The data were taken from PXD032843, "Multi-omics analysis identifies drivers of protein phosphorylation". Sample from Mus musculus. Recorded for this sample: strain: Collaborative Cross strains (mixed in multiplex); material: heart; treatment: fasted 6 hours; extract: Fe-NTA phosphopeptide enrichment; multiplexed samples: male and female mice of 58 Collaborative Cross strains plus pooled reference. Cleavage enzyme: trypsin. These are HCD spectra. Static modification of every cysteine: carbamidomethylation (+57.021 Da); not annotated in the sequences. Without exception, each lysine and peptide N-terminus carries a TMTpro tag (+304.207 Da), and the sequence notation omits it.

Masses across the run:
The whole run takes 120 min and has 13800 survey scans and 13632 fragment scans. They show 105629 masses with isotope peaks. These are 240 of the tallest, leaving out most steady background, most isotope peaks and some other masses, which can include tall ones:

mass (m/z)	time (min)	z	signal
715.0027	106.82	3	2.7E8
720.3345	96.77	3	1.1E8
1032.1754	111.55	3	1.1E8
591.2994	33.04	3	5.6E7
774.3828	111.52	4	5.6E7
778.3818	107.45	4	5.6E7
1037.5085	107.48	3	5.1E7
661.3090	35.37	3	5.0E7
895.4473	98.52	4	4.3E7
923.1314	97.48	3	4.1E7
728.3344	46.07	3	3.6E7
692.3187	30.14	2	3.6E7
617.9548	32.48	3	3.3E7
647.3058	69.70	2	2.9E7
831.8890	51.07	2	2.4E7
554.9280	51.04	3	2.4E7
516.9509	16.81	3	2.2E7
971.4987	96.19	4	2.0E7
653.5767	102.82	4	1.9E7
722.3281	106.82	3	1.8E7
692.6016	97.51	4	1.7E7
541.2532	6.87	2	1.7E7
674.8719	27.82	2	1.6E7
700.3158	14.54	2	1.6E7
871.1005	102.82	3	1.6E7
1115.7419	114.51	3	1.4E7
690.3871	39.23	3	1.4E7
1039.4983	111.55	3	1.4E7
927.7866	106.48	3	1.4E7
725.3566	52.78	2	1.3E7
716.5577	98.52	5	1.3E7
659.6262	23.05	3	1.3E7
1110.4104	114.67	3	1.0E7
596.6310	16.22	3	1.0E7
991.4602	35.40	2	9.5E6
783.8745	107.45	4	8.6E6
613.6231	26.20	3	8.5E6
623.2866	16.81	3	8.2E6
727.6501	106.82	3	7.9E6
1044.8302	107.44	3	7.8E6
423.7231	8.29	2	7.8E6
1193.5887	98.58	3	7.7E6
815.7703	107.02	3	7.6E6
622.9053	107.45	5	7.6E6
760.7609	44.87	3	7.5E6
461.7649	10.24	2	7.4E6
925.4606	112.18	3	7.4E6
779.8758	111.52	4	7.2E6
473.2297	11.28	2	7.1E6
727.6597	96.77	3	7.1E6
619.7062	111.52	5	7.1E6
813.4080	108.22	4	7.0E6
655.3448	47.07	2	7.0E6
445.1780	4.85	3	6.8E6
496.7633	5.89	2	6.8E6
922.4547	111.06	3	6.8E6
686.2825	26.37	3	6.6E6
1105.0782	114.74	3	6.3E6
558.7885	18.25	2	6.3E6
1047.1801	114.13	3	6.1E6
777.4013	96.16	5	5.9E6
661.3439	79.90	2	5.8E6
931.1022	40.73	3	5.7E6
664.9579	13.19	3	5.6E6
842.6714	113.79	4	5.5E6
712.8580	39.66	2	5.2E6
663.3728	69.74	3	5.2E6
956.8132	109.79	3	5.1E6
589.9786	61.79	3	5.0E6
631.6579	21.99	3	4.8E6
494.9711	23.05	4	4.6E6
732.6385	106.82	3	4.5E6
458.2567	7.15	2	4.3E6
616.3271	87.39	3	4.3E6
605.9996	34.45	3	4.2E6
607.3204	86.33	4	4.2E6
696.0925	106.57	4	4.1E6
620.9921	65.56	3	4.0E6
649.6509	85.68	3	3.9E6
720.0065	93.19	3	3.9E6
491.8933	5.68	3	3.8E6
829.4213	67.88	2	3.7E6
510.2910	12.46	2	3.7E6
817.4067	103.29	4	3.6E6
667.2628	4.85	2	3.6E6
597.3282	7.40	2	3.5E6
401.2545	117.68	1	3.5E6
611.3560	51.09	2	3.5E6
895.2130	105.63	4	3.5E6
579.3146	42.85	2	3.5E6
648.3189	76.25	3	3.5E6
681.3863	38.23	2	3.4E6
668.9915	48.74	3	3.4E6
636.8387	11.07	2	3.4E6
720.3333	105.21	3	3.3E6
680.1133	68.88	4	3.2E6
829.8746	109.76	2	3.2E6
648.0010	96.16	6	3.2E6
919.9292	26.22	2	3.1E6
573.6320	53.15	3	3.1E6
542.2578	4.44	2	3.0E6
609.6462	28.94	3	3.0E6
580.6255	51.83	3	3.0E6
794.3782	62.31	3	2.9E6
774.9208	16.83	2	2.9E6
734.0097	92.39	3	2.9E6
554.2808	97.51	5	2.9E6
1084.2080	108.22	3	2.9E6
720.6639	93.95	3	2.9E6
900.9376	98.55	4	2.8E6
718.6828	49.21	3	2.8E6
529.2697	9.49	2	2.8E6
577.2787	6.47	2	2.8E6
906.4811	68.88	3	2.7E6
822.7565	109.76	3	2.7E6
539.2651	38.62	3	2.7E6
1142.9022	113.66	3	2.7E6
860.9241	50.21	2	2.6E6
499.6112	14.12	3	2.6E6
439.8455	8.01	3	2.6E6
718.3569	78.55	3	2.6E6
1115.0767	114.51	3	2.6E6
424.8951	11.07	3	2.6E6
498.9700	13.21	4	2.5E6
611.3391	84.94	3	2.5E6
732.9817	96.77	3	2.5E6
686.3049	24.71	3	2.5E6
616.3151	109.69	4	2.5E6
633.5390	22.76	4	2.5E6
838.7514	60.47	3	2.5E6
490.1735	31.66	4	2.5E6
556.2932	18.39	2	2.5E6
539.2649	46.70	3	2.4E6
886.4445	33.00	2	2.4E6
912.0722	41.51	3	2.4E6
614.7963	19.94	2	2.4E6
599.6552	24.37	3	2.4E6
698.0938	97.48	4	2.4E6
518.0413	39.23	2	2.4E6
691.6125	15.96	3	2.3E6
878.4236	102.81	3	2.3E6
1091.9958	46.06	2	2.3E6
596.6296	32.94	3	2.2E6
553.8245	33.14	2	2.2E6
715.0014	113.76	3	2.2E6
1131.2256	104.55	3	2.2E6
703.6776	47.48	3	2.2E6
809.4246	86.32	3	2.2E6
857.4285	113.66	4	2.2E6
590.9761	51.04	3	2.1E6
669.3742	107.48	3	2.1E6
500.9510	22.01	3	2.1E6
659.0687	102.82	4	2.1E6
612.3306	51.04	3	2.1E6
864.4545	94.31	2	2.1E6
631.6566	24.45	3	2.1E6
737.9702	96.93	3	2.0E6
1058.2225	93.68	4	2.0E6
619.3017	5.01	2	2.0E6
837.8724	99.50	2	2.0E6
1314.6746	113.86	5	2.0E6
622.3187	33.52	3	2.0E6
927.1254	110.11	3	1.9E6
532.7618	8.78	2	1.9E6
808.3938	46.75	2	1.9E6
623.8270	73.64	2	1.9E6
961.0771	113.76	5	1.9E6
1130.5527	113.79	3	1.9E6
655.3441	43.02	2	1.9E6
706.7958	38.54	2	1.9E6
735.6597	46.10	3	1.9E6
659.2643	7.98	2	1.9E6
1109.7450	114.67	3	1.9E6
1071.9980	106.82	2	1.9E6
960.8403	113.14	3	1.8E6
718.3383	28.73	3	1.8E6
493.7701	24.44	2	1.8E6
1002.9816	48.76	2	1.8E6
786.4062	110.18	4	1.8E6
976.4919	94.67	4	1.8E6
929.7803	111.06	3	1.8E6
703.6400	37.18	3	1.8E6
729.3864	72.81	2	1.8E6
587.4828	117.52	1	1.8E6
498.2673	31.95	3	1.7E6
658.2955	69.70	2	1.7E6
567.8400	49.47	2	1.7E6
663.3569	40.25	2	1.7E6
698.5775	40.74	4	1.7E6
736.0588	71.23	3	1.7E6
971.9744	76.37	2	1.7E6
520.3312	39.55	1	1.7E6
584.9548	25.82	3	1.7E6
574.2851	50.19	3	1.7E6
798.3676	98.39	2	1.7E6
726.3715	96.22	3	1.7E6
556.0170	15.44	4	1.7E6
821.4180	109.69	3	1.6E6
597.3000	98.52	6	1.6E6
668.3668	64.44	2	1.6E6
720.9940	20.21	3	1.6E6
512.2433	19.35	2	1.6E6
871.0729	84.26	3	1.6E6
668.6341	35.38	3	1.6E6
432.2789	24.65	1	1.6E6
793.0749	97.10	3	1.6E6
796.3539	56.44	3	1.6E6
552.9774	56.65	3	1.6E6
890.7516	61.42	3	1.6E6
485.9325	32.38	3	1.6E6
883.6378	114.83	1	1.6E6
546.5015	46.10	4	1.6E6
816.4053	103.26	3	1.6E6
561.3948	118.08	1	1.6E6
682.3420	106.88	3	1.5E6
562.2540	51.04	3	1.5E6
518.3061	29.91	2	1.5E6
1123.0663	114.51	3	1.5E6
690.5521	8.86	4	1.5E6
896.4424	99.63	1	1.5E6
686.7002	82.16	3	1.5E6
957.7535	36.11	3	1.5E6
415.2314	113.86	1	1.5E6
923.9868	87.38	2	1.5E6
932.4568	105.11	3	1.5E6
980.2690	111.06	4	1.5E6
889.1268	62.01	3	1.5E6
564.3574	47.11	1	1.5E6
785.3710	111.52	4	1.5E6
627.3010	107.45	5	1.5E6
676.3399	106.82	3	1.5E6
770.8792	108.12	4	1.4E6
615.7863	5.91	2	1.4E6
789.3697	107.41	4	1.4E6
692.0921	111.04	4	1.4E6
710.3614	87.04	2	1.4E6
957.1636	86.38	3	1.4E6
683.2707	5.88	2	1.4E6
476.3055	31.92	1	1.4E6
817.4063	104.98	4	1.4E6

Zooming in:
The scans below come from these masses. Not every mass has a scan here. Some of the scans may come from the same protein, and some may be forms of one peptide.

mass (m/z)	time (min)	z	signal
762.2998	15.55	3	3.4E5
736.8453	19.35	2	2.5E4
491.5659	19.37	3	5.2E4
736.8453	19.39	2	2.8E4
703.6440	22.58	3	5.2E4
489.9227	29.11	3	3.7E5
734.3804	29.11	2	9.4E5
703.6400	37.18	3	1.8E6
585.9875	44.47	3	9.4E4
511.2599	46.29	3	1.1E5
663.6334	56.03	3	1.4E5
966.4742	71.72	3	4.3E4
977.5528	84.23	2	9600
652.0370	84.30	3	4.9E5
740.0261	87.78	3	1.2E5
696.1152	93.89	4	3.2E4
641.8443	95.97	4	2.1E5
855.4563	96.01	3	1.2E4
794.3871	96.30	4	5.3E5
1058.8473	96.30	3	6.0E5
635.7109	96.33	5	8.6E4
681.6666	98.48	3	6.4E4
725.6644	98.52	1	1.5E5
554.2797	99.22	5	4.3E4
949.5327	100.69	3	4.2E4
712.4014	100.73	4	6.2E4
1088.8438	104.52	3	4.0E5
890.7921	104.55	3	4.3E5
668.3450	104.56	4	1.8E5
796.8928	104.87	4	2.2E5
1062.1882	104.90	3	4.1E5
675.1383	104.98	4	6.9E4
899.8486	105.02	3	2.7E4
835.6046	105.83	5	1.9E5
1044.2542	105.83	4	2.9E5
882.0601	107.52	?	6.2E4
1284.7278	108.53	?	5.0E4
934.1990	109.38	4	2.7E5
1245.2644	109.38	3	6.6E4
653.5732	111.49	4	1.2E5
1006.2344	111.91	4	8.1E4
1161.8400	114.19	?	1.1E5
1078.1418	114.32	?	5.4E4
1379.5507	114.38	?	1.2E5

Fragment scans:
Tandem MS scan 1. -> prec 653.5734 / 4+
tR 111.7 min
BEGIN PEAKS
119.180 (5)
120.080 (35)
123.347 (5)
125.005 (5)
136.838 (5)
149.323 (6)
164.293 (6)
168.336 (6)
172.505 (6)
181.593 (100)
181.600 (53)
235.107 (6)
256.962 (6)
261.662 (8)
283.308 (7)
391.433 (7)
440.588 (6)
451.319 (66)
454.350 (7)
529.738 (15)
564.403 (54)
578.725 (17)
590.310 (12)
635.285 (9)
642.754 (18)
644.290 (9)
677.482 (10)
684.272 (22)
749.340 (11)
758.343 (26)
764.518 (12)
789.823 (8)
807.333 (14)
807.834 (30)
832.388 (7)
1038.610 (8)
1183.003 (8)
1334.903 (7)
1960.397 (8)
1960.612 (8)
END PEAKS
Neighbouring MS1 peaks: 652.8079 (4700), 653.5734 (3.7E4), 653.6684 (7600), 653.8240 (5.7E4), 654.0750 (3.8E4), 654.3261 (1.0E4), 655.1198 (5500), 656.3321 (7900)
Proposed peptides:
#1 T(+79.97)SDSHEDAGTLDFSSLLK (40%)
#2 TS(+79.97)DSHEDAGTLDFSSLLK (40%)
#3 TSDS(+79.97)HEDAGTLDFSSLLK (20%)
Localization is not certain.
Fragment matches for the first candidate:
120.080  Imm-F
235.107  internal FS
451.319  y1
529.738  b7-H3PO4++
564.403  y2
578.725  b7++
590.310  b3-H3PO4
642.754  b9++
644.290  b10-H3PO4++
677.482  y3
684.272  b10-H2O++
758.343  b12-H3PO4++
764.518  y4
807.333  b12++

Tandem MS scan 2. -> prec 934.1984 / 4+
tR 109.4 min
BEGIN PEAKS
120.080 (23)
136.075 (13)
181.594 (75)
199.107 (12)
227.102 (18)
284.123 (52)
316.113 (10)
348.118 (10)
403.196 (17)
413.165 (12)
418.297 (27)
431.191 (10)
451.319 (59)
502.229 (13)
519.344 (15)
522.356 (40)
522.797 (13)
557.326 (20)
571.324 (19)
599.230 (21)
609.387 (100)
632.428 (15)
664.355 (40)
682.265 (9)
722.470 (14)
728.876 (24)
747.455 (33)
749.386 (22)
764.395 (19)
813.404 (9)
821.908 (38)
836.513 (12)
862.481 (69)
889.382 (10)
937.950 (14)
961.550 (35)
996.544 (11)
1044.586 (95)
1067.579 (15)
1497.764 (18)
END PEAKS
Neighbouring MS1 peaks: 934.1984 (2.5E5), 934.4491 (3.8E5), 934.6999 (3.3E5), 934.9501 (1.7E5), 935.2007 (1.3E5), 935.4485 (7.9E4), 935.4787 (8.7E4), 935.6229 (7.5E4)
Proposed peptides:
#1 LTIDDVT(+79.97)PADEADYSFVPEGFACNLSAK (99%)
Fragment matches:
120.080  Imm-F
136.075  Imm-Y
199.107  internal PE-CO
227.102  internal PE
284.123  internal PAD
316.113  internal ADE
413.165  internal PADE
418.297  b1
431.191  internal PEGF
451.319  y1
502.229  internal PEGFA
519.344  b2
522.356  y2
599.230  internal PADEAD
609.387  y3
632.428  b3
722.470  y4
747.455  b4
749.386  y11++
836.513  y5
862.481  b5
961.550  b6
996.544  y6
1044.586  b7-H3PO4
1067.579  y7
1497.764  y11

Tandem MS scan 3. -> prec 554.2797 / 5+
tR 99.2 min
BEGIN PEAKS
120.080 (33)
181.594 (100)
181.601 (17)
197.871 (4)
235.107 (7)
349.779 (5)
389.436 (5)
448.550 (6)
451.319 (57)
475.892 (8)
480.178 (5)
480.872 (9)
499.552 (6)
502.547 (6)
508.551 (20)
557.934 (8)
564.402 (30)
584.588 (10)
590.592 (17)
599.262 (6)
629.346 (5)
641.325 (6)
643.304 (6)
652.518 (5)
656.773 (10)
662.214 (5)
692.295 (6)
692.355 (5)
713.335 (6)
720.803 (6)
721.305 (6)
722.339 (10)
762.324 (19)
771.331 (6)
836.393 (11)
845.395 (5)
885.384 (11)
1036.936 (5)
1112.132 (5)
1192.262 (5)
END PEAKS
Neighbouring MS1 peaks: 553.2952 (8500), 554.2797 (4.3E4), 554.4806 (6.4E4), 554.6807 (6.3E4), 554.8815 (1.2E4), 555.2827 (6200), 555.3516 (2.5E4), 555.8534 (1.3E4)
Proposed peptides:
#1 RTSDS(+79.97)HEDAGTLDFSSLLK (60%)
#2 RTS(+79.97)DSHEDAGTLDFSSLLK (20%)
#3 RT(+79.97)SDSHEDAGTLDFSSLLK (10%)
Localization is not certain.
Fragment matches for the first candidate:
120.080  Imm-F
235.107  internal FS
451.319  y1
480.872  b10+++
564.402  y2
590.592  b13+++
599.262  b7++
643.304  b9-H3PO4++
656.773  b8++
692.295  b9++
720.803  b10++
721.305  b10++ iso1
722.339  b11-H3PO4++
762.324  b11-H2O++
771.331  b11++
836.393  b13-H3PO4++
885.384  b13++
1036.936  b16-H2O++

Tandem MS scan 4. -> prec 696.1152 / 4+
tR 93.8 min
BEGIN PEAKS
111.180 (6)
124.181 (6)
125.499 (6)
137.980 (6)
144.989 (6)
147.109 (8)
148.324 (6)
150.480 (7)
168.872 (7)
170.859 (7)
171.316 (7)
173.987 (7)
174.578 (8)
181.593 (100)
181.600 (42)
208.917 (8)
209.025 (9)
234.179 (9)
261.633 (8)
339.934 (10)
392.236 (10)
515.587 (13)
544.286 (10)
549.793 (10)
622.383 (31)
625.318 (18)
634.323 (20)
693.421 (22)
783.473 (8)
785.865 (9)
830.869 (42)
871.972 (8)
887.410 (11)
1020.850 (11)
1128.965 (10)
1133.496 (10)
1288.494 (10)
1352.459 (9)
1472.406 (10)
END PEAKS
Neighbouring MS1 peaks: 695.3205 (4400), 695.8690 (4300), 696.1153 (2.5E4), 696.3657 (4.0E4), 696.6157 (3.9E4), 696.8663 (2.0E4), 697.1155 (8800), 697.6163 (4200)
Proposed peptides:
#1 IHLDCPGST(+79.97)PDTIVVVAGNK (40%)
#2 IHLDCPGS(+79.97)TPDTIVVVAGNK (20%)
Localization is not certain.
Fragment matches for the first candidate:
392.236  b4++
622.383  y3
634.323  b9-H3PO4++
693.421  y4
783.473  b4
830.869  b12-H2O++
887.410  b13-H2O++

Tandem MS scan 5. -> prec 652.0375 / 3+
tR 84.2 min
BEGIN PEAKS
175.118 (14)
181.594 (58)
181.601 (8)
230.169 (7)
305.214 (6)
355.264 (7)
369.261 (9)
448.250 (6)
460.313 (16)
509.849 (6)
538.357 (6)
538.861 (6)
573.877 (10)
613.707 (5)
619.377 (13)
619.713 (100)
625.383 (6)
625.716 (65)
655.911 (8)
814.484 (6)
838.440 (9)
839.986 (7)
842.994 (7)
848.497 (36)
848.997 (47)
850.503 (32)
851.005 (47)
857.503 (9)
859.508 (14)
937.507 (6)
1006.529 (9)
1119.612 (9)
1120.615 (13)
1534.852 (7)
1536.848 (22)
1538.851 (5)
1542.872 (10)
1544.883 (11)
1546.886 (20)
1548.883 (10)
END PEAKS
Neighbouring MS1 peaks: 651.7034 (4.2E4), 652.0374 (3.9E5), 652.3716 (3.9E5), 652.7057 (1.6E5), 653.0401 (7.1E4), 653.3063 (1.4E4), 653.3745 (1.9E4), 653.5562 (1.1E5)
Proposed peptides:
#1 KLS(+79.97)VGAYVSSVR (99%)
Fragment matches:
175.118  y1
305.214  whole tag
369.261  b1++
448.250  y4
460.313  b3-H3PO4++
509.849  b4-H3PO4++
538.357  b5-H3PO4++
538.861  b5-H3PO4++ iso1
573.877  b6-H3PO4++
619.377  precursor-H3PO4+++
838.440  y8
937.507  y9
1006.529  y10-H3PO4
1119.612  y11-H3PO4

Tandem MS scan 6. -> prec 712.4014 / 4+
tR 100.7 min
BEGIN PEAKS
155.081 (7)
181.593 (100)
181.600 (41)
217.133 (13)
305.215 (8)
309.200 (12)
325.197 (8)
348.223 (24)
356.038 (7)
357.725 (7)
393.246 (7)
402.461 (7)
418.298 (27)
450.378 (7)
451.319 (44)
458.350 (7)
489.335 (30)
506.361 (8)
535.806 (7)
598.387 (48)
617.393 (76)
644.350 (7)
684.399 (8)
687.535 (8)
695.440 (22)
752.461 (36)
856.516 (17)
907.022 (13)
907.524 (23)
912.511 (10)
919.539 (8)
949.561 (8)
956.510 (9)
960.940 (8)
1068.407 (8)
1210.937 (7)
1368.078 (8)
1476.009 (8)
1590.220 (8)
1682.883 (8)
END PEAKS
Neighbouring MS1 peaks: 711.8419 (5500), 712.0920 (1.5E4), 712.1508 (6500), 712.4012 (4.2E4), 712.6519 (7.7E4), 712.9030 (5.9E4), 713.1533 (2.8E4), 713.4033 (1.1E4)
Proposed peptides:
#1 IAQPAAPPARPAS(+79.97)ALNLAGPFK (90%)
Fragment matches:
155.081  internal GP
305.215  whole tag
325.197  internal PAR
348.223  y3++
418.298  b1
451.319  y1
489.335  b2
598.387  y2
617.393  b3
695.440  y3
752.461  y4
856.516  b6
907.022  b16-H3PO4++
907.524  b16-H3PO4++ iso1

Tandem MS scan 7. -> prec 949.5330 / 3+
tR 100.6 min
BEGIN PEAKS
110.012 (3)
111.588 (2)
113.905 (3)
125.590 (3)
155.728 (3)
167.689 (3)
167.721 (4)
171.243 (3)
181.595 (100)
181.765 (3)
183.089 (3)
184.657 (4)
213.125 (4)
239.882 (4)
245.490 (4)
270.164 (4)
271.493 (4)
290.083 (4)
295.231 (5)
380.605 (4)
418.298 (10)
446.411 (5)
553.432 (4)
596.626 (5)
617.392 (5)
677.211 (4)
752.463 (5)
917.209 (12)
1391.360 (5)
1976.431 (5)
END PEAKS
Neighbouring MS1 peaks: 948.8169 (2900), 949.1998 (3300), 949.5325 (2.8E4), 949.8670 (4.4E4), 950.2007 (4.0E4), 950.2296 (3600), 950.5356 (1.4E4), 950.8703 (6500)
The same neutral mass as scan 6, at another charge and at about the same time. Recurring here: that scan's b1, b3 and y4.
Proposed peptides:
#1 IAQPAAPPARPAS(+79.97)ALNLAGPFK (60%)
Fragment matches:
418.298  b1
617.392  b3
752.463  y4

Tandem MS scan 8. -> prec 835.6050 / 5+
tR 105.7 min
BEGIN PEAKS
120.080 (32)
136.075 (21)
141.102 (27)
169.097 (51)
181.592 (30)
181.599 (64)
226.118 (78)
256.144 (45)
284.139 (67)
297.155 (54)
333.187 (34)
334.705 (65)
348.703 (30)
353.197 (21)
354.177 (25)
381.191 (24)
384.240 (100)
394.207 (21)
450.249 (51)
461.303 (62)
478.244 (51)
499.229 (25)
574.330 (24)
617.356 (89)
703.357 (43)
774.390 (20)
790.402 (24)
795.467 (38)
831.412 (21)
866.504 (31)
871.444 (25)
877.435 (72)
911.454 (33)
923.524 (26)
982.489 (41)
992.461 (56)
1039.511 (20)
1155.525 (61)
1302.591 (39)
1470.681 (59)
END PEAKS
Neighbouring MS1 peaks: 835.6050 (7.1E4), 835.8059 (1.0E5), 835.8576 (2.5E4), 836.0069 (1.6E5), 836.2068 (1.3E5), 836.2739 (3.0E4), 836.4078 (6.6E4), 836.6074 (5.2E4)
Proposed peptides:
#1 GVSS(+79.97)PVAGPAQPPPWPQPAPWSQPAFYDSSEQIASR (75%)
#2 GVS(+79.97)SPVAGPAQPPPWPQPAPWSQPAFYDSSEQIASR (15%)
Localization is not certain.
Fragment matches for the first candidate:
120.080  Imm-F
136.075  Imm-Y
226.118  internal AGP
297.155  internal PAQ
333.187  y3
354.177  internal GPAQ
381.191  internal PPW
394.207  internal PAQP
461.303  b2
478.244  internal PPPW
499.229  internal PWSQ
574.330  y5
617.356  b4-H3PO4
703.357  internal PPPWPQ
790.402  y7
877.435  y8
911.454  b6
982.489  b7
992.461  y9
1039.511  b8
1155.525  y10
1302.591  y11
1470.681  y13

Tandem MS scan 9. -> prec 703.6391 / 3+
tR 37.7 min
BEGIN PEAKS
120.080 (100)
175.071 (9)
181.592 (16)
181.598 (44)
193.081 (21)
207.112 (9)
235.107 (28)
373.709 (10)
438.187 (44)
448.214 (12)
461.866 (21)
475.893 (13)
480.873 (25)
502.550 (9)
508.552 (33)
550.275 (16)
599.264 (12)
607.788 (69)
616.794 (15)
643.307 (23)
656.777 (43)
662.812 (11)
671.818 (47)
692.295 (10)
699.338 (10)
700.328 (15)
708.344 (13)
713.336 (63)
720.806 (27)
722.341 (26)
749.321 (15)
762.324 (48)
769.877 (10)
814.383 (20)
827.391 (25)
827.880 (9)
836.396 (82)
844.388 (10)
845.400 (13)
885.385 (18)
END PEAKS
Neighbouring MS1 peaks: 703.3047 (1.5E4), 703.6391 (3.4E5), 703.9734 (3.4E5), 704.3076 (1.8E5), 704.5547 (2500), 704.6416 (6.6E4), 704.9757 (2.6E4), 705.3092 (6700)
Proposed peptides:
#1 RTS(+79.97)DSHEDAGTLDFSS (50%)
#2 RT(+79.97)SDSHEDAGTLDFSS (45%)
#3 RTSDS(+79.97)HEDAGTLDFSS (5%)
Localization is not certain.
Fragment matches for the first candidate:
120.080  Imm-F
175.071  y2-H2O
193.081  y2
207.112  internal FS-CO
235.107  internal FS
373.709  b4-H3PO4++
550.275  b7-H3PO4++
599.264  b7++
607.788  b8-H3PO4++
643.307  b9-H3PO4++
656.777  b8++
671.818  b10-H3PO4++
692.295  b9++
720.806  b10++
722.341  b11-H3PO4++
762.324  b11-H2O++
827.880  b12++
836.396  b13-H3PO4++
844.388  b4
885.385  b13++

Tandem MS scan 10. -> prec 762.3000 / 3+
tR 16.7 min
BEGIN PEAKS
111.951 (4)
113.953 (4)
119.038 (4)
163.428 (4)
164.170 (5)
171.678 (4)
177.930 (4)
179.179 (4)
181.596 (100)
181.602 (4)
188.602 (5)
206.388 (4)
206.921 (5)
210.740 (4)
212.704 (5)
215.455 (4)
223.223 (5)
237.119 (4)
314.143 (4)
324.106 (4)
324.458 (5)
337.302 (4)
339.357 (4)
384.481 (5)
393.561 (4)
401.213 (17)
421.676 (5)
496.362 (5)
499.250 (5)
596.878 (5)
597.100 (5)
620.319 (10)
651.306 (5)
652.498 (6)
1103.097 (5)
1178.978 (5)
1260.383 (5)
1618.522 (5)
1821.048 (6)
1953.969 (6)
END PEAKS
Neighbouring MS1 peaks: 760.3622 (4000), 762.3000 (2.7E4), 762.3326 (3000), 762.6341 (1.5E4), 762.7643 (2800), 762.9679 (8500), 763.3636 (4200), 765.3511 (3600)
Proposed peptides:
#1 EADEEDSDEET(+79.97)SYPER (30%)
#2 EADEEDS(+79.97)DEETSYPER (25%)
Localization is not certain.
Fragment matches for the first candidate:
401.213  y3
620.319  b3
651.306  y5

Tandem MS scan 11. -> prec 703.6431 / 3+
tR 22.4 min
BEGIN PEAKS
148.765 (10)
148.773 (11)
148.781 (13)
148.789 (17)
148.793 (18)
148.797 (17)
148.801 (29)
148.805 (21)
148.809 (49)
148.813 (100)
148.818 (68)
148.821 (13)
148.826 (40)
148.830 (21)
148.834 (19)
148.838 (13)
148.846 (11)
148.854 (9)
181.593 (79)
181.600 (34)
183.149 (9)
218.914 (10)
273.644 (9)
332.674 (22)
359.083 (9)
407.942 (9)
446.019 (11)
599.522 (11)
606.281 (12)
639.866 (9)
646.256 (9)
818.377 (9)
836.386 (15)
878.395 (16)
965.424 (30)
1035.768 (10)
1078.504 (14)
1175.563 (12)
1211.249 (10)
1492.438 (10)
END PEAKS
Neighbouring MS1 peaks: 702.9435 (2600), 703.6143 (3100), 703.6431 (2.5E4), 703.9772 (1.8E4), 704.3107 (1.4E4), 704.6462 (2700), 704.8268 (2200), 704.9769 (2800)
Proposed peptides:
#1 SASCGS(+79.97)PLSGNTGEGTSR (50%)
#2 S(+79.97)ASCGSPLSGNTGEGTSR (25%)
#3 SAS(+79.97)CGSPLSGNTGEGTSR (15%)
Localization is not certain.
Fragment matches for the first candidate:
606.281  y6
836.386  b6-H3PO4
878.395  y9
965.424  y10
1078.504  y11
1175.563  y12

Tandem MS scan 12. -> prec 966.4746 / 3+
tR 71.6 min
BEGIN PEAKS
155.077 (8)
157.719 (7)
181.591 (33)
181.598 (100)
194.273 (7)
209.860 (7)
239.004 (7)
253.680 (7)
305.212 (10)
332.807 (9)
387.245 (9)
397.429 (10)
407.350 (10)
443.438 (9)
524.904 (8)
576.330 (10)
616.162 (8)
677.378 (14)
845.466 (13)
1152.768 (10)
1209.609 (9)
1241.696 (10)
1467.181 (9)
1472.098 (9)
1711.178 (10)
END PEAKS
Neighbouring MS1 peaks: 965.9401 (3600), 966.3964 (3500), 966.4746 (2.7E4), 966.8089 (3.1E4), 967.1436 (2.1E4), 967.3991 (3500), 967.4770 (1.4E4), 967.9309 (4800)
Proposed peptides:
#1 AAETPAVASCWSGPQVS(+79.97)PEHK (40%)
#2 AAETPAVAS(+79.97)CWSGPQVSPEHK (10%)
#3 AAETPAVASCWS(+79.97)GPQVSPEHK (10%)
Localization is not certain.
Fragment matches for the first candidate:
305.212  whole tag
576.330  b3
677.378  b4
845.466  b6

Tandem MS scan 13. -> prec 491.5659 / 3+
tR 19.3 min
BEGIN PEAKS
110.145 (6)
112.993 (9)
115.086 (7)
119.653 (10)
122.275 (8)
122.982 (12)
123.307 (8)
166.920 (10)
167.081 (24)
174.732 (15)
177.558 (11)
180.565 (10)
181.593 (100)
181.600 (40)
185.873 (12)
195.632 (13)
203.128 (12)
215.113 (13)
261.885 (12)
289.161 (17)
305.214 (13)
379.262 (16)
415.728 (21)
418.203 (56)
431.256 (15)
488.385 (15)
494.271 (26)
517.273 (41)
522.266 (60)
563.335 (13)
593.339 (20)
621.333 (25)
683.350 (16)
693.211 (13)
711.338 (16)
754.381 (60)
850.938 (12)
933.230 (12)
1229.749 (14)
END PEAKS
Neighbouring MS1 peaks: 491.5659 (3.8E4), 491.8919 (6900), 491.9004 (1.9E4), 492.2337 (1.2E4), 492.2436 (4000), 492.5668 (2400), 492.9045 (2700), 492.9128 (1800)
Proposed peptides:
#1 GCVAS(+79.97)PVEGGR (99%)
Fragment matches:
215.113  y2-NH3
289.161  y3
305.214  whole tag
418.203  y4
494.271  a2
517.273  y5
522.266  b2
593.339  a3
621.333  b3
683.350  y7-H3PO4
754.381  y8-H3PO4

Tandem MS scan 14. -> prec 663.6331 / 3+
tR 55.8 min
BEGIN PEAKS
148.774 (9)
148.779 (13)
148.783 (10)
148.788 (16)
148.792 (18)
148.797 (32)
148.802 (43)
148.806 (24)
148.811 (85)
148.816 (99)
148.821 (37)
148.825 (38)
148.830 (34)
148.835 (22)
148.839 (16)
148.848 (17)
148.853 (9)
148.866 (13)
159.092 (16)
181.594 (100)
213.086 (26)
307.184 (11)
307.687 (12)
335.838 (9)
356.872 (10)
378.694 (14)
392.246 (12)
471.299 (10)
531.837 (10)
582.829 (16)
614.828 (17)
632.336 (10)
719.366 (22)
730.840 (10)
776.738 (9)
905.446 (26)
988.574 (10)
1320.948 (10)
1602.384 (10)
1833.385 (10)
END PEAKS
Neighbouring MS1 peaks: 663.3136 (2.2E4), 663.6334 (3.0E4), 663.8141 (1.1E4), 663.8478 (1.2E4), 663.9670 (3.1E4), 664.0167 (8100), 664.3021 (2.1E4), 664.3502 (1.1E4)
Proposed peptides:
#1 STS(+79.97)PDPDWSSQLER (80%)
#2 ST(+79.97)SPDPDWSSQLER (10%)
Localization is not certain.
Fragment matches for the first candidate:
159.092  Imm-W
392.246  b1
632.336  y5
719.366  y6
905.446  y7

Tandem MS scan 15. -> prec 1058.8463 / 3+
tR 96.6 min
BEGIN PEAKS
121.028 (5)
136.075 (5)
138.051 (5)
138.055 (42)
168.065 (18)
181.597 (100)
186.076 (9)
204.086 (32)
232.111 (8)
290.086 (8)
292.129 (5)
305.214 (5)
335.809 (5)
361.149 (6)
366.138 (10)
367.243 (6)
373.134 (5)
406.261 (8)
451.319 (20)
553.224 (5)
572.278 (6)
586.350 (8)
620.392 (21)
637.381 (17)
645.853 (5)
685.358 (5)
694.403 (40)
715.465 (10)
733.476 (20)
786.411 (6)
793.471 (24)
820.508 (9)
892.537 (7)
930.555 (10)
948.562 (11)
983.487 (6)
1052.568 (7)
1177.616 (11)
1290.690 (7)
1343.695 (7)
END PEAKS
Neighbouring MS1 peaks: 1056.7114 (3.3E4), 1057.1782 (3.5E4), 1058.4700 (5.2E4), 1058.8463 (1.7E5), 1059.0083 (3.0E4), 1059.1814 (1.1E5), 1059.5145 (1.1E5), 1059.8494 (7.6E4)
Proposed peptides:
#1 TLTISQCS(+79.97)LADDAAYQCVVGGEK (99%)
Fragment matches:
136.075  Imm-Y
292.129  internal YQ
305.214  whole tag
373.134  internal ADDA
406.261  b1
451.319  y1
620.392  b3
637.381  y3
694.403  y4
715.465  b4-H2O
733.476  b4
793.471  y5
820.508  b5
892.537  y6
930.555  b6-H2O
948.562  b6
1052.568  y7
1177.616  b8-H3PO4
1290.690  b9-H3PO4
1343.695  y9

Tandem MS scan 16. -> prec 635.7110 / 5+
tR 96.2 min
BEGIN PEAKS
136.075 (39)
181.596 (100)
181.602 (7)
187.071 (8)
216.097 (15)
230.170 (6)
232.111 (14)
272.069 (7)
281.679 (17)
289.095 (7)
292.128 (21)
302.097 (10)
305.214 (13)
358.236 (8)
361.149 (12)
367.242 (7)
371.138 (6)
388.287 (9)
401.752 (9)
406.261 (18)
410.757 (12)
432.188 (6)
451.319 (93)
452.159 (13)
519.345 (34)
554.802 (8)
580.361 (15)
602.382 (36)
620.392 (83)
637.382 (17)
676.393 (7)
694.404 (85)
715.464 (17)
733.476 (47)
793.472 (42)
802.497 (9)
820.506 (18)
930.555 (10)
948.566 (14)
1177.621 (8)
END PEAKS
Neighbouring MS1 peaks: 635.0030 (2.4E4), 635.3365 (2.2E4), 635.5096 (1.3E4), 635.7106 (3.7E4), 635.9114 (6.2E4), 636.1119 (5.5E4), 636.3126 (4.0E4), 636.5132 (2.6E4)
The same neutral mass as scan 15, at another charge and at about the same time. The peaks in common include scan 15's b3, b4, b5, b6, y1, y3, y4 and y5.
Proposed peptides:
#1 TLTISQCS(+79.97)LADDAAYQCVVGGEK (95%)
Fragment matches:
136.075  Imm-Y
187.071  internal AD
216.097  internal SQ
281.679  y2-H2O++
289.095  internal QC
292.128  internal YQ
302.097  internal ADD
305.214  whole tag
406.261  b1
451.319  y1
452.159  internal YQC
519.345  b2
580.361  y2
602.382  b3-H2O
620.392  b3
637.382  y3
676.393  y4-H2O
694.404  y4
715.464  b4-H2O
733.476  b4
793.472  y5
802.497  b5-H2O
820.506  b5
930.555  b6-H2O
948.566  b6
1177.621  b8-H3PO4

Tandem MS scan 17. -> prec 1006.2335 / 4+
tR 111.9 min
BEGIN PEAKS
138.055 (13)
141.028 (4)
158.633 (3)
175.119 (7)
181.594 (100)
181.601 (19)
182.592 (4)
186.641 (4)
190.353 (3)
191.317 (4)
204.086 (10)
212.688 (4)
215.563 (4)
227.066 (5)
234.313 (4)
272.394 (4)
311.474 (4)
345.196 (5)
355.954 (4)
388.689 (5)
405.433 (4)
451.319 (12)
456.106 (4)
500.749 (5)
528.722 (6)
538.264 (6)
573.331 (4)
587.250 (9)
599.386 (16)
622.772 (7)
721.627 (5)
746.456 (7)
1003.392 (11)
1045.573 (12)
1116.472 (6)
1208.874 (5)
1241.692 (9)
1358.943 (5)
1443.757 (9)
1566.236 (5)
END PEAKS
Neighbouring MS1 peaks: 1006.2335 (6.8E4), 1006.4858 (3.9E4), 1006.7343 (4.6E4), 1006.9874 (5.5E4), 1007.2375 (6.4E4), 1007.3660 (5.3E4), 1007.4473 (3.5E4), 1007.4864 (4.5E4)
Proposed peptides:
#1 ADS(+79.97)SEELGAAAETLETQSGSFLDSPVGNQFPTLIR (35%)
#2 ADSS(+79.97)EELGAAAETLETQSGSFLDSPVGNQFPTLIR (25%)
Localization is not certain.
Fragment matches for the first candidate:
175.119  y1
599.386  y5
746.456  y6
1003.392  b6
1045.573  y9
1116.472  b7
1241.692  y11
1443.757  y13

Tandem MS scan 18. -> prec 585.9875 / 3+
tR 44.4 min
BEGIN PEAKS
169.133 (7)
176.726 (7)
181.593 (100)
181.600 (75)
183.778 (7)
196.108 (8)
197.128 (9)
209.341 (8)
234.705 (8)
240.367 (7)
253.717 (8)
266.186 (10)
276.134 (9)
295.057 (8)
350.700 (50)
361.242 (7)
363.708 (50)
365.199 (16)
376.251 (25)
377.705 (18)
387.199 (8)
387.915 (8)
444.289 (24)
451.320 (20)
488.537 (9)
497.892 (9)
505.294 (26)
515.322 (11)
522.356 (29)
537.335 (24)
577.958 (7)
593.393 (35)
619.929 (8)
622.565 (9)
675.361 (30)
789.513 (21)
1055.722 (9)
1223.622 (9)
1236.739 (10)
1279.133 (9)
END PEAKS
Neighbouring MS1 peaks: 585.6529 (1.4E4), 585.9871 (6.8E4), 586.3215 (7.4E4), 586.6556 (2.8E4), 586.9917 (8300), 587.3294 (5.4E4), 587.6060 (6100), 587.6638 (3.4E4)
Proposed peptides: unknown

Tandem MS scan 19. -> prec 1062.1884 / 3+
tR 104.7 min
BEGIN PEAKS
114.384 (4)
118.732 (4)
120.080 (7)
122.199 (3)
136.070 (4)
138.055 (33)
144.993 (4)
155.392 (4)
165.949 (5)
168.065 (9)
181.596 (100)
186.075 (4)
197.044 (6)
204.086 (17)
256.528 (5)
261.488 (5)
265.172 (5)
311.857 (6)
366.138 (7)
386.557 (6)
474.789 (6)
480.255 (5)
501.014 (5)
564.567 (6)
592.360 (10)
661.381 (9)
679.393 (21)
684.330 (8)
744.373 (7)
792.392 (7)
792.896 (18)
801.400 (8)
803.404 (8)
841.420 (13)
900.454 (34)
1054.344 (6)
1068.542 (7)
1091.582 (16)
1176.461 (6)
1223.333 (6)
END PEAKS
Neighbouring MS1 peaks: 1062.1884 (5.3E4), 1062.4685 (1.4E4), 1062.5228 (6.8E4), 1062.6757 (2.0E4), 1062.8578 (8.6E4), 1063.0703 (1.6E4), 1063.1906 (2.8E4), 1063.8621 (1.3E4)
Proposed peptides:
#1 SVTSPISDFPAPPPYSAVS(+79.97)PPPEAFSR (90%)
Fragment matches:
120.080  Imm-F
480.255  y4
592.360  b3
661.381  b4-H2O
679.393  b4
792.392  y15-H3PO4++
803.404  y7
900.454  y8
1068.542  y10-H3PO4
1091.582  b8

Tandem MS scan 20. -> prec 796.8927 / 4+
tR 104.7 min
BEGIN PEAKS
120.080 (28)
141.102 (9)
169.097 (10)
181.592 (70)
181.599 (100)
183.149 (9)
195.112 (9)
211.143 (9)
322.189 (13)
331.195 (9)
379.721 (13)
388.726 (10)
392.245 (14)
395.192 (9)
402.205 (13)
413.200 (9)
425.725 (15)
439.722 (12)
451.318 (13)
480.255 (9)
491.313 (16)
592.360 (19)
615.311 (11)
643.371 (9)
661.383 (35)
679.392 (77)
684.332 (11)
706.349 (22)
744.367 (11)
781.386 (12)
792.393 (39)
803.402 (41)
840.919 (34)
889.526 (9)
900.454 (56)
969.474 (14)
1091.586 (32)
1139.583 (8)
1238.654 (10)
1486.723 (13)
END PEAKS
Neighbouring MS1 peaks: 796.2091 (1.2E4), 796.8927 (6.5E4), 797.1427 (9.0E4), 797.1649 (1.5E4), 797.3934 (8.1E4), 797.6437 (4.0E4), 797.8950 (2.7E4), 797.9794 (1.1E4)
The same neutral mass as scan 19, at another charge and at about the same time. Shared peaks include scan 19's b3, b4, b8, y4, y7 and y8.
Proposed peptides:
#1 SVTSPISDFPAPPPYSAVS(+79.97)PPPEAFSR (99%)
Fragment matches:
120.080  Imm-F
141.102  internal PA-CO
169.097  internal PA
183.149  internal PI-CO
195.112  internal PP
211.143  internal PI
392.245  b1
395.192  internal PPEA
402.205  y7++
413.200  internal PISD
480.255  y4
491.313  b2
592.360  b3
615.311  internal PPYSAV
661.383  b4-H2O
679.392  b4
706.349  y6
792.393  precursor-H2O++++
803.402  y7
840.919  y16-H3PO4++
889.526  b6
900.454  y8
969.474  y9-H3PO4
1091.586  b8
1139.583  y11-H3PO4
1238.654  b9
1486.723  y14-H3PO4

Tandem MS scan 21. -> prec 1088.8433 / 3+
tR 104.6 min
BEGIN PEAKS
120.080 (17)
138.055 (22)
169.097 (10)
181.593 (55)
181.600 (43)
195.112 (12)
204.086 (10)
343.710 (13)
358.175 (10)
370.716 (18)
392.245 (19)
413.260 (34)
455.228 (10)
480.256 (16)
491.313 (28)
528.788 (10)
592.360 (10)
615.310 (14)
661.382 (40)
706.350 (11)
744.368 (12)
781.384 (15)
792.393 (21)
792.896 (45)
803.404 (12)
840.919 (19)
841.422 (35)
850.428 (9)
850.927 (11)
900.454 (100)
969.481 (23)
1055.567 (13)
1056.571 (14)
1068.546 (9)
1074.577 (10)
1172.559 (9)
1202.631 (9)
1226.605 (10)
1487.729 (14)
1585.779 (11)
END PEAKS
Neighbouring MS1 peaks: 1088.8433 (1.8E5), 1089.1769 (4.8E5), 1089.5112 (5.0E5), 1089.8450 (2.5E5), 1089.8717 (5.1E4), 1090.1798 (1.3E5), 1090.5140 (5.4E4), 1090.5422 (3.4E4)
Against scan 19, the neutral mass is about 79.96 Da heavier. Recurring here: scan 19's b3, y4, y7 and y8.
Proposed peptides:
#1 SVTS(+79.97)PISDFPAPPPYSAVS(+79.97)PPPEAFSR (75%)
#2 SVTSPIS(+79.97)DFPAPPPYSAVS(+79.97)PPPEAFSR (20%)
Localization is not certain.
Fragment matches for the first candidate:
120.080  Imm-F
169.097  internal PA
195.112  internal PP
358.175  internal PPY
392.245  b1
455.228  internal PPPY
480.256  y4
491.313  b2
592.360  b3
615.310  internal PPYSAV
661.382  b4-H3PO4
706.350  y6
792.393  y15-H3PO4++
803.404  y7
840.919  y16-H3PO4++
841.422  y16-H3PO4++ iso1
900.454  y8
1068.546  y10-H3PO4
1226.605  y12-H3PO4

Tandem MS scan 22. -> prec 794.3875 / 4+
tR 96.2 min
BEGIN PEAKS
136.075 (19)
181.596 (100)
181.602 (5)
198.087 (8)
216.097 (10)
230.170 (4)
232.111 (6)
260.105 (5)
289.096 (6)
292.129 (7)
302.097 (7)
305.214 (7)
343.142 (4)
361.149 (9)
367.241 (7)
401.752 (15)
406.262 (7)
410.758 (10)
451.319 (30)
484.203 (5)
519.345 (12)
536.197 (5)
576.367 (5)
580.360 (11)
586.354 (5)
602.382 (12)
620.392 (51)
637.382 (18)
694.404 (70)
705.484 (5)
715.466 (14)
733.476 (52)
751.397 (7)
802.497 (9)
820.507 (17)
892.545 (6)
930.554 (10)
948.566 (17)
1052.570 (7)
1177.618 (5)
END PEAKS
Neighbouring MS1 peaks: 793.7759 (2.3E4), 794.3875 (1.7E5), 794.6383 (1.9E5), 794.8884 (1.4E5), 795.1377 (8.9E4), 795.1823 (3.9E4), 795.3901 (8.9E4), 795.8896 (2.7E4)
Same neutral mass as scan 16, at another charge and at about the same time. Shared peaks include that scan's b3, b4, b5, b6, y1, y2, y3 and y4.
Proposed peptides:
#1 TLTISQCS(+79.97)LADDAAYQCVVGGEK (95%)
Fragment matches:
136.075  Imm-Y
198.087  internal SQ-H2O
216.097  internal SQ
232.111  internal CV-CO
260.105  internal CV
289.096  internal QC
292.129  internal YQ
302.097  internal ADD
305.214  whole tag
406.262  b1
451.319  y1
519.345  b2
580.360  y2
602.382  b3-H2O
620.392  b3
637.382  y3
694.404  y4
705.484  a4
715.466  b4-H2O
733.476  b4
802.497  b5-H2O
820.507  b5
892.545  y6
930.554  b6-H2O
948.566  b6
1052.570  y7
1177.618  b8-H3PO4

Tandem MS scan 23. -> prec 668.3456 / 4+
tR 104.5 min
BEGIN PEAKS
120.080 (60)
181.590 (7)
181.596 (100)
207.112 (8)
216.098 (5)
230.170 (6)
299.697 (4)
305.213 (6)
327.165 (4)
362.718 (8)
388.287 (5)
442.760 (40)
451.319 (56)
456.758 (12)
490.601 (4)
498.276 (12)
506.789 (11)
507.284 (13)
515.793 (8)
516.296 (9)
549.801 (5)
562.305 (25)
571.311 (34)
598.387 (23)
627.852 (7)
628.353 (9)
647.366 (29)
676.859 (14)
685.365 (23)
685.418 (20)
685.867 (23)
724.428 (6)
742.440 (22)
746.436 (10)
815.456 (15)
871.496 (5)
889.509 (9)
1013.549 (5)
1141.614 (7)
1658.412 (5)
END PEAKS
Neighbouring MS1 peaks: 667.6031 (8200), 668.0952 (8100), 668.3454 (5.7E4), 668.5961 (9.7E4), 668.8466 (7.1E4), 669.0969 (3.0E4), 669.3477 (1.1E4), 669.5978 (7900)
Proposed peptides:
#1 LGGDVS(+79.97)PTQIDVSQFGSFK (99%)
Fragment matches:
120.080  Imm-F
216.098  internal SQ
299.697  y2++
305.213  whole tag
327.165  internal PTQ
362.718  y4-H2O++
451.319  y1
598.387  y2
647.366  b4
685.418  y3
724.428  y4-H2O
742.440  y4
746.436  b5
815.456  b6-H3PO4
871.496  y5-H2O
889.509  y5
1013.549  b8-H3PO4
1141.614  b9-H3PO4

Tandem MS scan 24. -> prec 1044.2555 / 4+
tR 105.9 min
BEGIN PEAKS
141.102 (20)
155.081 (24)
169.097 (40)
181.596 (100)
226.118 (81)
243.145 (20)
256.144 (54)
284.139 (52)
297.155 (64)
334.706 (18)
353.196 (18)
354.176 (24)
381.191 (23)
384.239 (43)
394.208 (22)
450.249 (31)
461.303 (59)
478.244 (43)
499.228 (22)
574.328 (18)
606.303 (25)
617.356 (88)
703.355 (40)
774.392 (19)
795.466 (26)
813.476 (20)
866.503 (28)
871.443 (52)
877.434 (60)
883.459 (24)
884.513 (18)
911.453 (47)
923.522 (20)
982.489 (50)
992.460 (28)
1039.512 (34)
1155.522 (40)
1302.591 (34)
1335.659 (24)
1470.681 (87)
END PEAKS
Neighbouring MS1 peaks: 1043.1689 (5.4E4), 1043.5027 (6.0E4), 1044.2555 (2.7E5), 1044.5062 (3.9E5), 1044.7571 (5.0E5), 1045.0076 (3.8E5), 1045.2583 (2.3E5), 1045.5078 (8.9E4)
Proposed peptides:
#1 GVSS(+79.97)PVAGPAQPPPWPQPAPWSQPAFYDSSEQIASR (75%)
#2 GVS(+79.97)SPVAGPAQPPPWPQPAPWSQPAFYDSSEQIASR (15%)
Localization is not certain.
Fragment matches for the first candidate:
226.118  internal AGP
297.155  internal PAQ
354.176  internal GPAQ
381.191  internal PPW
394.208  internal PAQP
461.303  b2
478.244  internal PPPW
499.228  internal PWSQ
574.328  y5
606.303  internal PPWPQ
617.356  b4-H3PO4
703.355  internal PPPWPQ
813.476  b6-H3PO4
877.434  y8
883.459  a6
884.513  b7-H3PO4
911.453  b6
982.489  b7
992.460  y9
1039.512  b8
1155.522  y10
1302.591  y11
1335.659  b11
1470.681  y13

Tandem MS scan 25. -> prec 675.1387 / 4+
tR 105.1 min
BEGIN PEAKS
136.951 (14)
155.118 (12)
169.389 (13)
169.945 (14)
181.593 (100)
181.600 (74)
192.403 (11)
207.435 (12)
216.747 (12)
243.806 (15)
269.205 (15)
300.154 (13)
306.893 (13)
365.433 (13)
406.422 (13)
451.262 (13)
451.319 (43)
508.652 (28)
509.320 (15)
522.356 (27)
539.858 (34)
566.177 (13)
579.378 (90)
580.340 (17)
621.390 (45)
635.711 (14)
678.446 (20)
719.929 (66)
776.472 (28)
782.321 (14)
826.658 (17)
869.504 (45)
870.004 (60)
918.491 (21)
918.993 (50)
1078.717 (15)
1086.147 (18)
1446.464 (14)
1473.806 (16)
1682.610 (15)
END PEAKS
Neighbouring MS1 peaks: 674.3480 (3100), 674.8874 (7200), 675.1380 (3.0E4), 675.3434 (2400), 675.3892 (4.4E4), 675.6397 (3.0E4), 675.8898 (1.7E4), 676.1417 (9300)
Proposed peptides:
#1 KLEVYQS(+79.97)IADLAVGAK (99%)
Fragment matches:
300.154  internal IAD
451.319  y1
522.356  y2
539.858  b4++
579.378  y3
621.390  b5++
678.446  y4
719.929  b7-H3PO4++
776.472  b8-H3PO4++
869.504  b10-H3PO4++
870.004  b10-H3PO4++ iso1
918.491  b10++
1078.717  b4

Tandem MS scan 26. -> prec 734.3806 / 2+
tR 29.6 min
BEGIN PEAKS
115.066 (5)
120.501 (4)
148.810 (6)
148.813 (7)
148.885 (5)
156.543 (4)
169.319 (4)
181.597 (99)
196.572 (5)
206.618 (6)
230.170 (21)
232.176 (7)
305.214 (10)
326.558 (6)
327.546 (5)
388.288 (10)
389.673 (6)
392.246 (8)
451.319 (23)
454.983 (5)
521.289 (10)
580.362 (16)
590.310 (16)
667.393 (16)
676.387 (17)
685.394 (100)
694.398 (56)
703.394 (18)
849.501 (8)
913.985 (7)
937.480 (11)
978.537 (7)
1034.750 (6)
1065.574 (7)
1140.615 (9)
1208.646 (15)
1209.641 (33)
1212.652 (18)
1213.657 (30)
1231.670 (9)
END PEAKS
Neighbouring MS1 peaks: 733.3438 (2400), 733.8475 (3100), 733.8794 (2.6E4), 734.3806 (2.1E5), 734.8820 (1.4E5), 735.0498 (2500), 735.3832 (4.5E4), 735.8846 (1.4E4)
Proposed peptides:
#1 SES(+79.97)LSEK (95%)
Fragment matches:
305.214  whole tag
392.246  b1
451.319  y1
521.289  b2
580.362  y2
590.310  b3-H3PO4
667.393  y3
685.394  precursor-H3PO4++
703.394  b4-H3PO4
849.501  y5-H3PO4
978.537  y6-H3PO4

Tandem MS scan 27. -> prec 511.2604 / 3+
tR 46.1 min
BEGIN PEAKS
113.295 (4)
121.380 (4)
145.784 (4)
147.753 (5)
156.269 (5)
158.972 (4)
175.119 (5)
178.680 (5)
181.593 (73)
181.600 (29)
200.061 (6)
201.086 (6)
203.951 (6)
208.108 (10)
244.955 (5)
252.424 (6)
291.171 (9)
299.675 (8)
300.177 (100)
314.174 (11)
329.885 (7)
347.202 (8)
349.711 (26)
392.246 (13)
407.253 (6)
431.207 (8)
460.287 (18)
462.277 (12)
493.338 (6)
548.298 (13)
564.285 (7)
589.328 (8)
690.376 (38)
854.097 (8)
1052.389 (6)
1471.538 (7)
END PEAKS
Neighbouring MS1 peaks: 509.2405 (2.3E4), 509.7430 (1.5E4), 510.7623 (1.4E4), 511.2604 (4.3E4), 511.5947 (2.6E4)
Proposed peptides:
#1 SSS(+79.97)PVTELTAR (75%)
#2 SS(+79.97)SPVTELTAR (25%)
Localization is not certain.
Fragment matches for the first candidate:
175.119  y1
347.202  y3
392.246  b1
460.287  y4
548.298  b3-H3PO4
589.328  y5
690.376  y6

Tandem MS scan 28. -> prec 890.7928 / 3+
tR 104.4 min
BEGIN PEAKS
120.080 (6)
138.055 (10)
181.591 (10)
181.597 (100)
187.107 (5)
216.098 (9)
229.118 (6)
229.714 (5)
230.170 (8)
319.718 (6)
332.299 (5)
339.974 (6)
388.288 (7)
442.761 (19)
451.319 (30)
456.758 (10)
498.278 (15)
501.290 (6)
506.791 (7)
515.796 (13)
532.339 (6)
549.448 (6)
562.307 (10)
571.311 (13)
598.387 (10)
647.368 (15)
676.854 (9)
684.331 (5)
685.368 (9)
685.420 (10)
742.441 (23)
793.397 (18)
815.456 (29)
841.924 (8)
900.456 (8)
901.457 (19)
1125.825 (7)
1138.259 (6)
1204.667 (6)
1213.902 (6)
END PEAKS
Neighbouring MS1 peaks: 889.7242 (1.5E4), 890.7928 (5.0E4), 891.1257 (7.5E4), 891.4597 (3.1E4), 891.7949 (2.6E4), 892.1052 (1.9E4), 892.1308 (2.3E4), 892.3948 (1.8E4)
The same neutral mass as scan 23, at another charge and at about the same time. Recurring here: that scan's b4, y1, y2, y3 and y4.
Proposed peptides:
#1 LGGDVS(+79.97)PTQIDVSQFGSFK (90%)
Fragment matches:
120.080  Imm-F
451.319  y1
532.339  b3
598.387  y2
647.368  b4
685.420  y3
742.441  y4
815.456  b6-H3PO4

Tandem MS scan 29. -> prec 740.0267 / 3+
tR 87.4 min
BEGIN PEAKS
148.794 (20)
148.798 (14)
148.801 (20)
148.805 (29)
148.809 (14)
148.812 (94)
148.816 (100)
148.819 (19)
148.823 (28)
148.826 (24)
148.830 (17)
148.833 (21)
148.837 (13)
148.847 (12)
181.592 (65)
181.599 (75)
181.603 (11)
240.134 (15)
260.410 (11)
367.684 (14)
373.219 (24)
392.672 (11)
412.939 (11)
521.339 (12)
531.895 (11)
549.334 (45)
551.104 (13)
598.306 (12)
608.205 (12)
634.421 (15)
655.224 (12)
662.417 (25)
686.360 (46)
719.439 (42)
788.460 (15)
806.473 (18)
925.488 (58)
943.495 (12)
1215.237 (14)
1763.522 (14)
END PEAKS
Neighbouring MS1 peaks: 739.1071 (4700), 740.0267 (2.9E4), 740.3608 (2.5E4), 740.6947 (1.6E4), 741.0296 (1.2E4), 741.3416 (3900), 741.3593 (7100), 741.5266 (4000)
Proposed peptides:
#1 PFLGSM(+15.99)NQPAAPFS(+79.97)PTR (90%)
Fragment matches:
240.134  internal PAA
373.219  y3
392.672  y6++
521.339  a2
549.334  b2
634.421  a3
662.417  b3
686.360  y6-H3PO4
719.439  b4
788.460  b5-H2O
806.473  b5
925.488  y9-H3PO4

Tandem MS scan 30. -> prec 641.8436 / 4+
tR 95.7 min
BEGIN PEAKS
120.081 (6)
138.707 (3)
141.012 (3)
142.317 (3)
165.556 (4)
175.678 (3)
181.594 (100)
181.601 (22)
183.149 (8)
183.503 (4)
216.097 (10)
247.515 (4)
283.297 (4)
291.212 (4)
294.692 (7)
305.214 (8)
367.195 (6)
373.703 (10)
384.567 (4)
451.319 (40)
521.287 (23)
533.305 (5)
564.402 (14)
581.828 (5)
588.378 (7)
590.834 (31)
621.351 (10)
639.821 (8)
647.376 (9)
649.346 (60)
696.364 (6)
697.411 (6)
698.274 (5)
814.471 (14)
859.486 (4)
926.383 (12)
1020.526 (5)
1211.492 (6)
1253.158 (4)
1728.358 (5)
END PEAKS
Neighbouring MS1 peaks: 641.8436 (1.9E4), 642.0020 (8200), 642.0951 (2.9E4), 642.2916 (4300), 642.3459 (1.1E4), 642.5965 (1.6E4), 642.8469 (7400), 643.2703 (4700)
Proposed peptides:
#1 SEQPLSQVLPSLS(+79.97)PEHK (85%)
#2 SEQPLSQVLPS(+79.97)LSPEHK (15%)
Localization is not certain.
Fragment matches for the first candidate:
216.097  internal SQ
294.692  y2++
305.214  whole tag
451.319  y1
521.287  b2
588.378  y2
590.834  y8-H3PO4++
621.351  a3
639.821  y8++
647.376  y9-H3PO4++
649.346  b3
696.364  y9++
814.471  y4
859.486  b5

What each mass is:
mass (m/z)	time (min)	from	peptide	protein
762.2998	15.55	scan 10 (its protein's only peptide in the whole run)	EADEEDSDEET(+79.97)SYPER (only a guess)	Mtres1, if the peptide is right (rests on one peptide)
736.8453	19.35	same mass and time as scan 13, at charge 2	GCVAS(+79.97)PVEGGR	Synpo2
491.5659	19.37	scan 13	GCVAS(+79.97)PVEGGR	Synpo2
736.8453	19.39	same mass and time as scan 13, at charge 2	GCVAS(+79.97)PVEGGR	Synpo2
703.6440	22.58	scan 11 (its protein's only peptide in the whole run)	SASCGS(+79.97)PLSGNTGEGTSR (site uncertain)	Rgl2 (rests on one peptide)
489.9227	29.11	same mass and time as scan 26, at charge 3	SES(+79.97)LSEK	Synpo2 (or a close relative)
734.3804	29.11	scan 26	SES(+79.97)LSEK	Synpo2 (or a close relative)
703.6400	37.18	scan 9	RTS(+79.97)DSHEDAGTLDFSS (site uncertain)	Mybpc3
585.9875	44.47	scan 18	unassigned	-
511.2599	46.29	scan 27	SSS(+79.97)PVTELTAR (site uncertain)	Srrm2
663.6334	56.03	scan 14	STS(+79.97)PDPDWSSQLER (site uncertain)	Synpo2
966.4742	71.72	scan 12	AAETPAVASCWSGPQVS(+79.97)PEHK (only a guess)	Srrm2, if the peptide is right
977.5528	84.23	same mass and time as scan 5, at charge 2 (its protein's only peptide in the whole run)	KLS(+79.97)VGAYVSSVR	Sec23ip (rests on one peptide)
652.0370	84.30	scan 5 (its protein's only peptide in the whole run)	KLS(+79.97)VGAYVSSVR	Sec23ip (rests on one peptide)
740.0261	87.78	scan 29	PFLGSM(+15.99)NQPAAPFS(+79.97)PTR	Synpo2
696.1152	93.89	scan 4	IHLDCPGST(+79.97)PDTIVVVAGNK (only a guess)	Mybpc3, if the peptide is right
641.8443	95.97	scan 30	SEQPLSQVLPSLS(+79.97)PEHK (site uncertain)	Srrm2
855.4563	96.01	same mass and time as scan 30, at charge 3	SEQPLSQVLPSLS(+79.97)PEHK (site uncertain)	Srrm2
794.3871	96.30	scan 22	TLTISQCS(+79.97)LADDAAYQCVVGGEK	Mybpc3
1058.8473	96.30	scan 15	TLTISQCS(+79.97)LADDAAYQCVVGGEK	Mybpc3
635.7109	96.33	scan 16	TLTISQCS(+79.97)LADDAAYQCVVGGEK	Mybpc3
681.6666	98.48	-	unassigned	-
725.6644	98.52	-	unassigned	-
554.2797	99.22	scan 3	RTSDS(+79.97)HEDAGTLDFSSLLK (site uncertain)	Mybpc3
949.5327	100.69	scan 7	IAQPAAPPARPAS(+79.97)ALNLAGPFK (uncertain)	Synpo2, if the peptide is right
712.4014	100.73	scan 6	IAQPAAPPARPAS(+79.97)ALNLAGPFK	Synpo2
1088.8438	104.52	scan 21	SVTS(+79.97)PISDFPAPPPYSAVS(+79.97)PPPEAFSR (site uncertain)	Synpo2
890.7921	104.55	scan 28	LGGDVS(+79.97)PTQIDVSQFGSFK	Map1b
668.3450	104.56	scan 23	LGGDVS(+79.97)PTQIDVSQFGSFK	Map1b
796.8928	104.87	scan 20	SVTSPISDFPAPPPYSAVS(+79.97)PPPEAFSR	Synpo2
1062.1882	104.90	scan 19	SVTSPISDFPAPPPYSAVS(+79.97)PPPEAFSR	Synpo2
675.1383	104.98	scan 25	KLEVYQS(+79.97)IADLAVGAK	Mybpc3
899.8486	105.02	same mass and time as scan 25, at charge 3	KLEVYQS(+79.97)IADLAVGAK	Mybpc3
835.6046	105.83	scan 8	GVSS(+79.97)PVAGPAQPPPWPQPAPWSQPAFYDSSEQIASR (site uncertain)	Synpo2
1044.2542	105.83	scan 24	GVSS(+79.97)PVAGPAQPPPWPQPAPWSQPAFYDSSEQIASR (site uncertain)	Synpo2
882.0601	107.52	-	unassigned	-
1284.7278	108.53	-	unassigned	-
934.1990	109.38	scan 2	LTIDDVT(+79.97)PADEADYSFVPEGFACNLSAK	Mybpc3
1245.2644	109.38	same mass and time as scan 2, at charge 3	LTIDDVT(+79.97)PADEADYSFVPEGFACNLSAK	Mybpc3
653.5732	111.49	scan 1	T(+79.97)SDSHEDAGTLDFSSLLK (site uncertain)	Mybpc3
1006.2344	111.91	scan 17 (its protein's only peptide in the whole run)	ADS(+79.97)SEELGAAAETLETQSGSFLDSPVGNQFPTLIR (only a guess)	Epb41, if the peptide is right (rests on one peptide)
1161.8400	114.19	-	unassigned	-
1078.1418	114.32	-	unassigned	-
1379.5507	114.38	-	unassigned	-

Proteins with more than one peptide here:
- Scans 1, 2, 3, 9, 15, 16, 22 and 25: 6 peptides of Myosin-binding protein C, cardiac-type (Mybpc3, Q3UIK0). These scans cover residues 288-306, 424-446, 548-563 and 605-632 of its 1278 residues. Scan 4 may belong here too.
- Scans 6, 8, 13, 14, 19, 20, 21, 24, 26 and 29: 7 peptides of Synaptopodin-2 (Synpo2, Q91YE8). These scans cover residues 218-231, 296-306, 351-357, 583-662 and 801-822 of its 1087 residues. 1 of the peptides could also come from a close relative. Scan 7 may belong here too.
- Scans 27 and 30: 2 peptides of Serine/arginine repetitive matrix protein 2 (Srrm2, Q8BTI8). These scans cover residues 1066-1076 and 1204-1220 of its 2703 residues. Scan 12 may belong here too.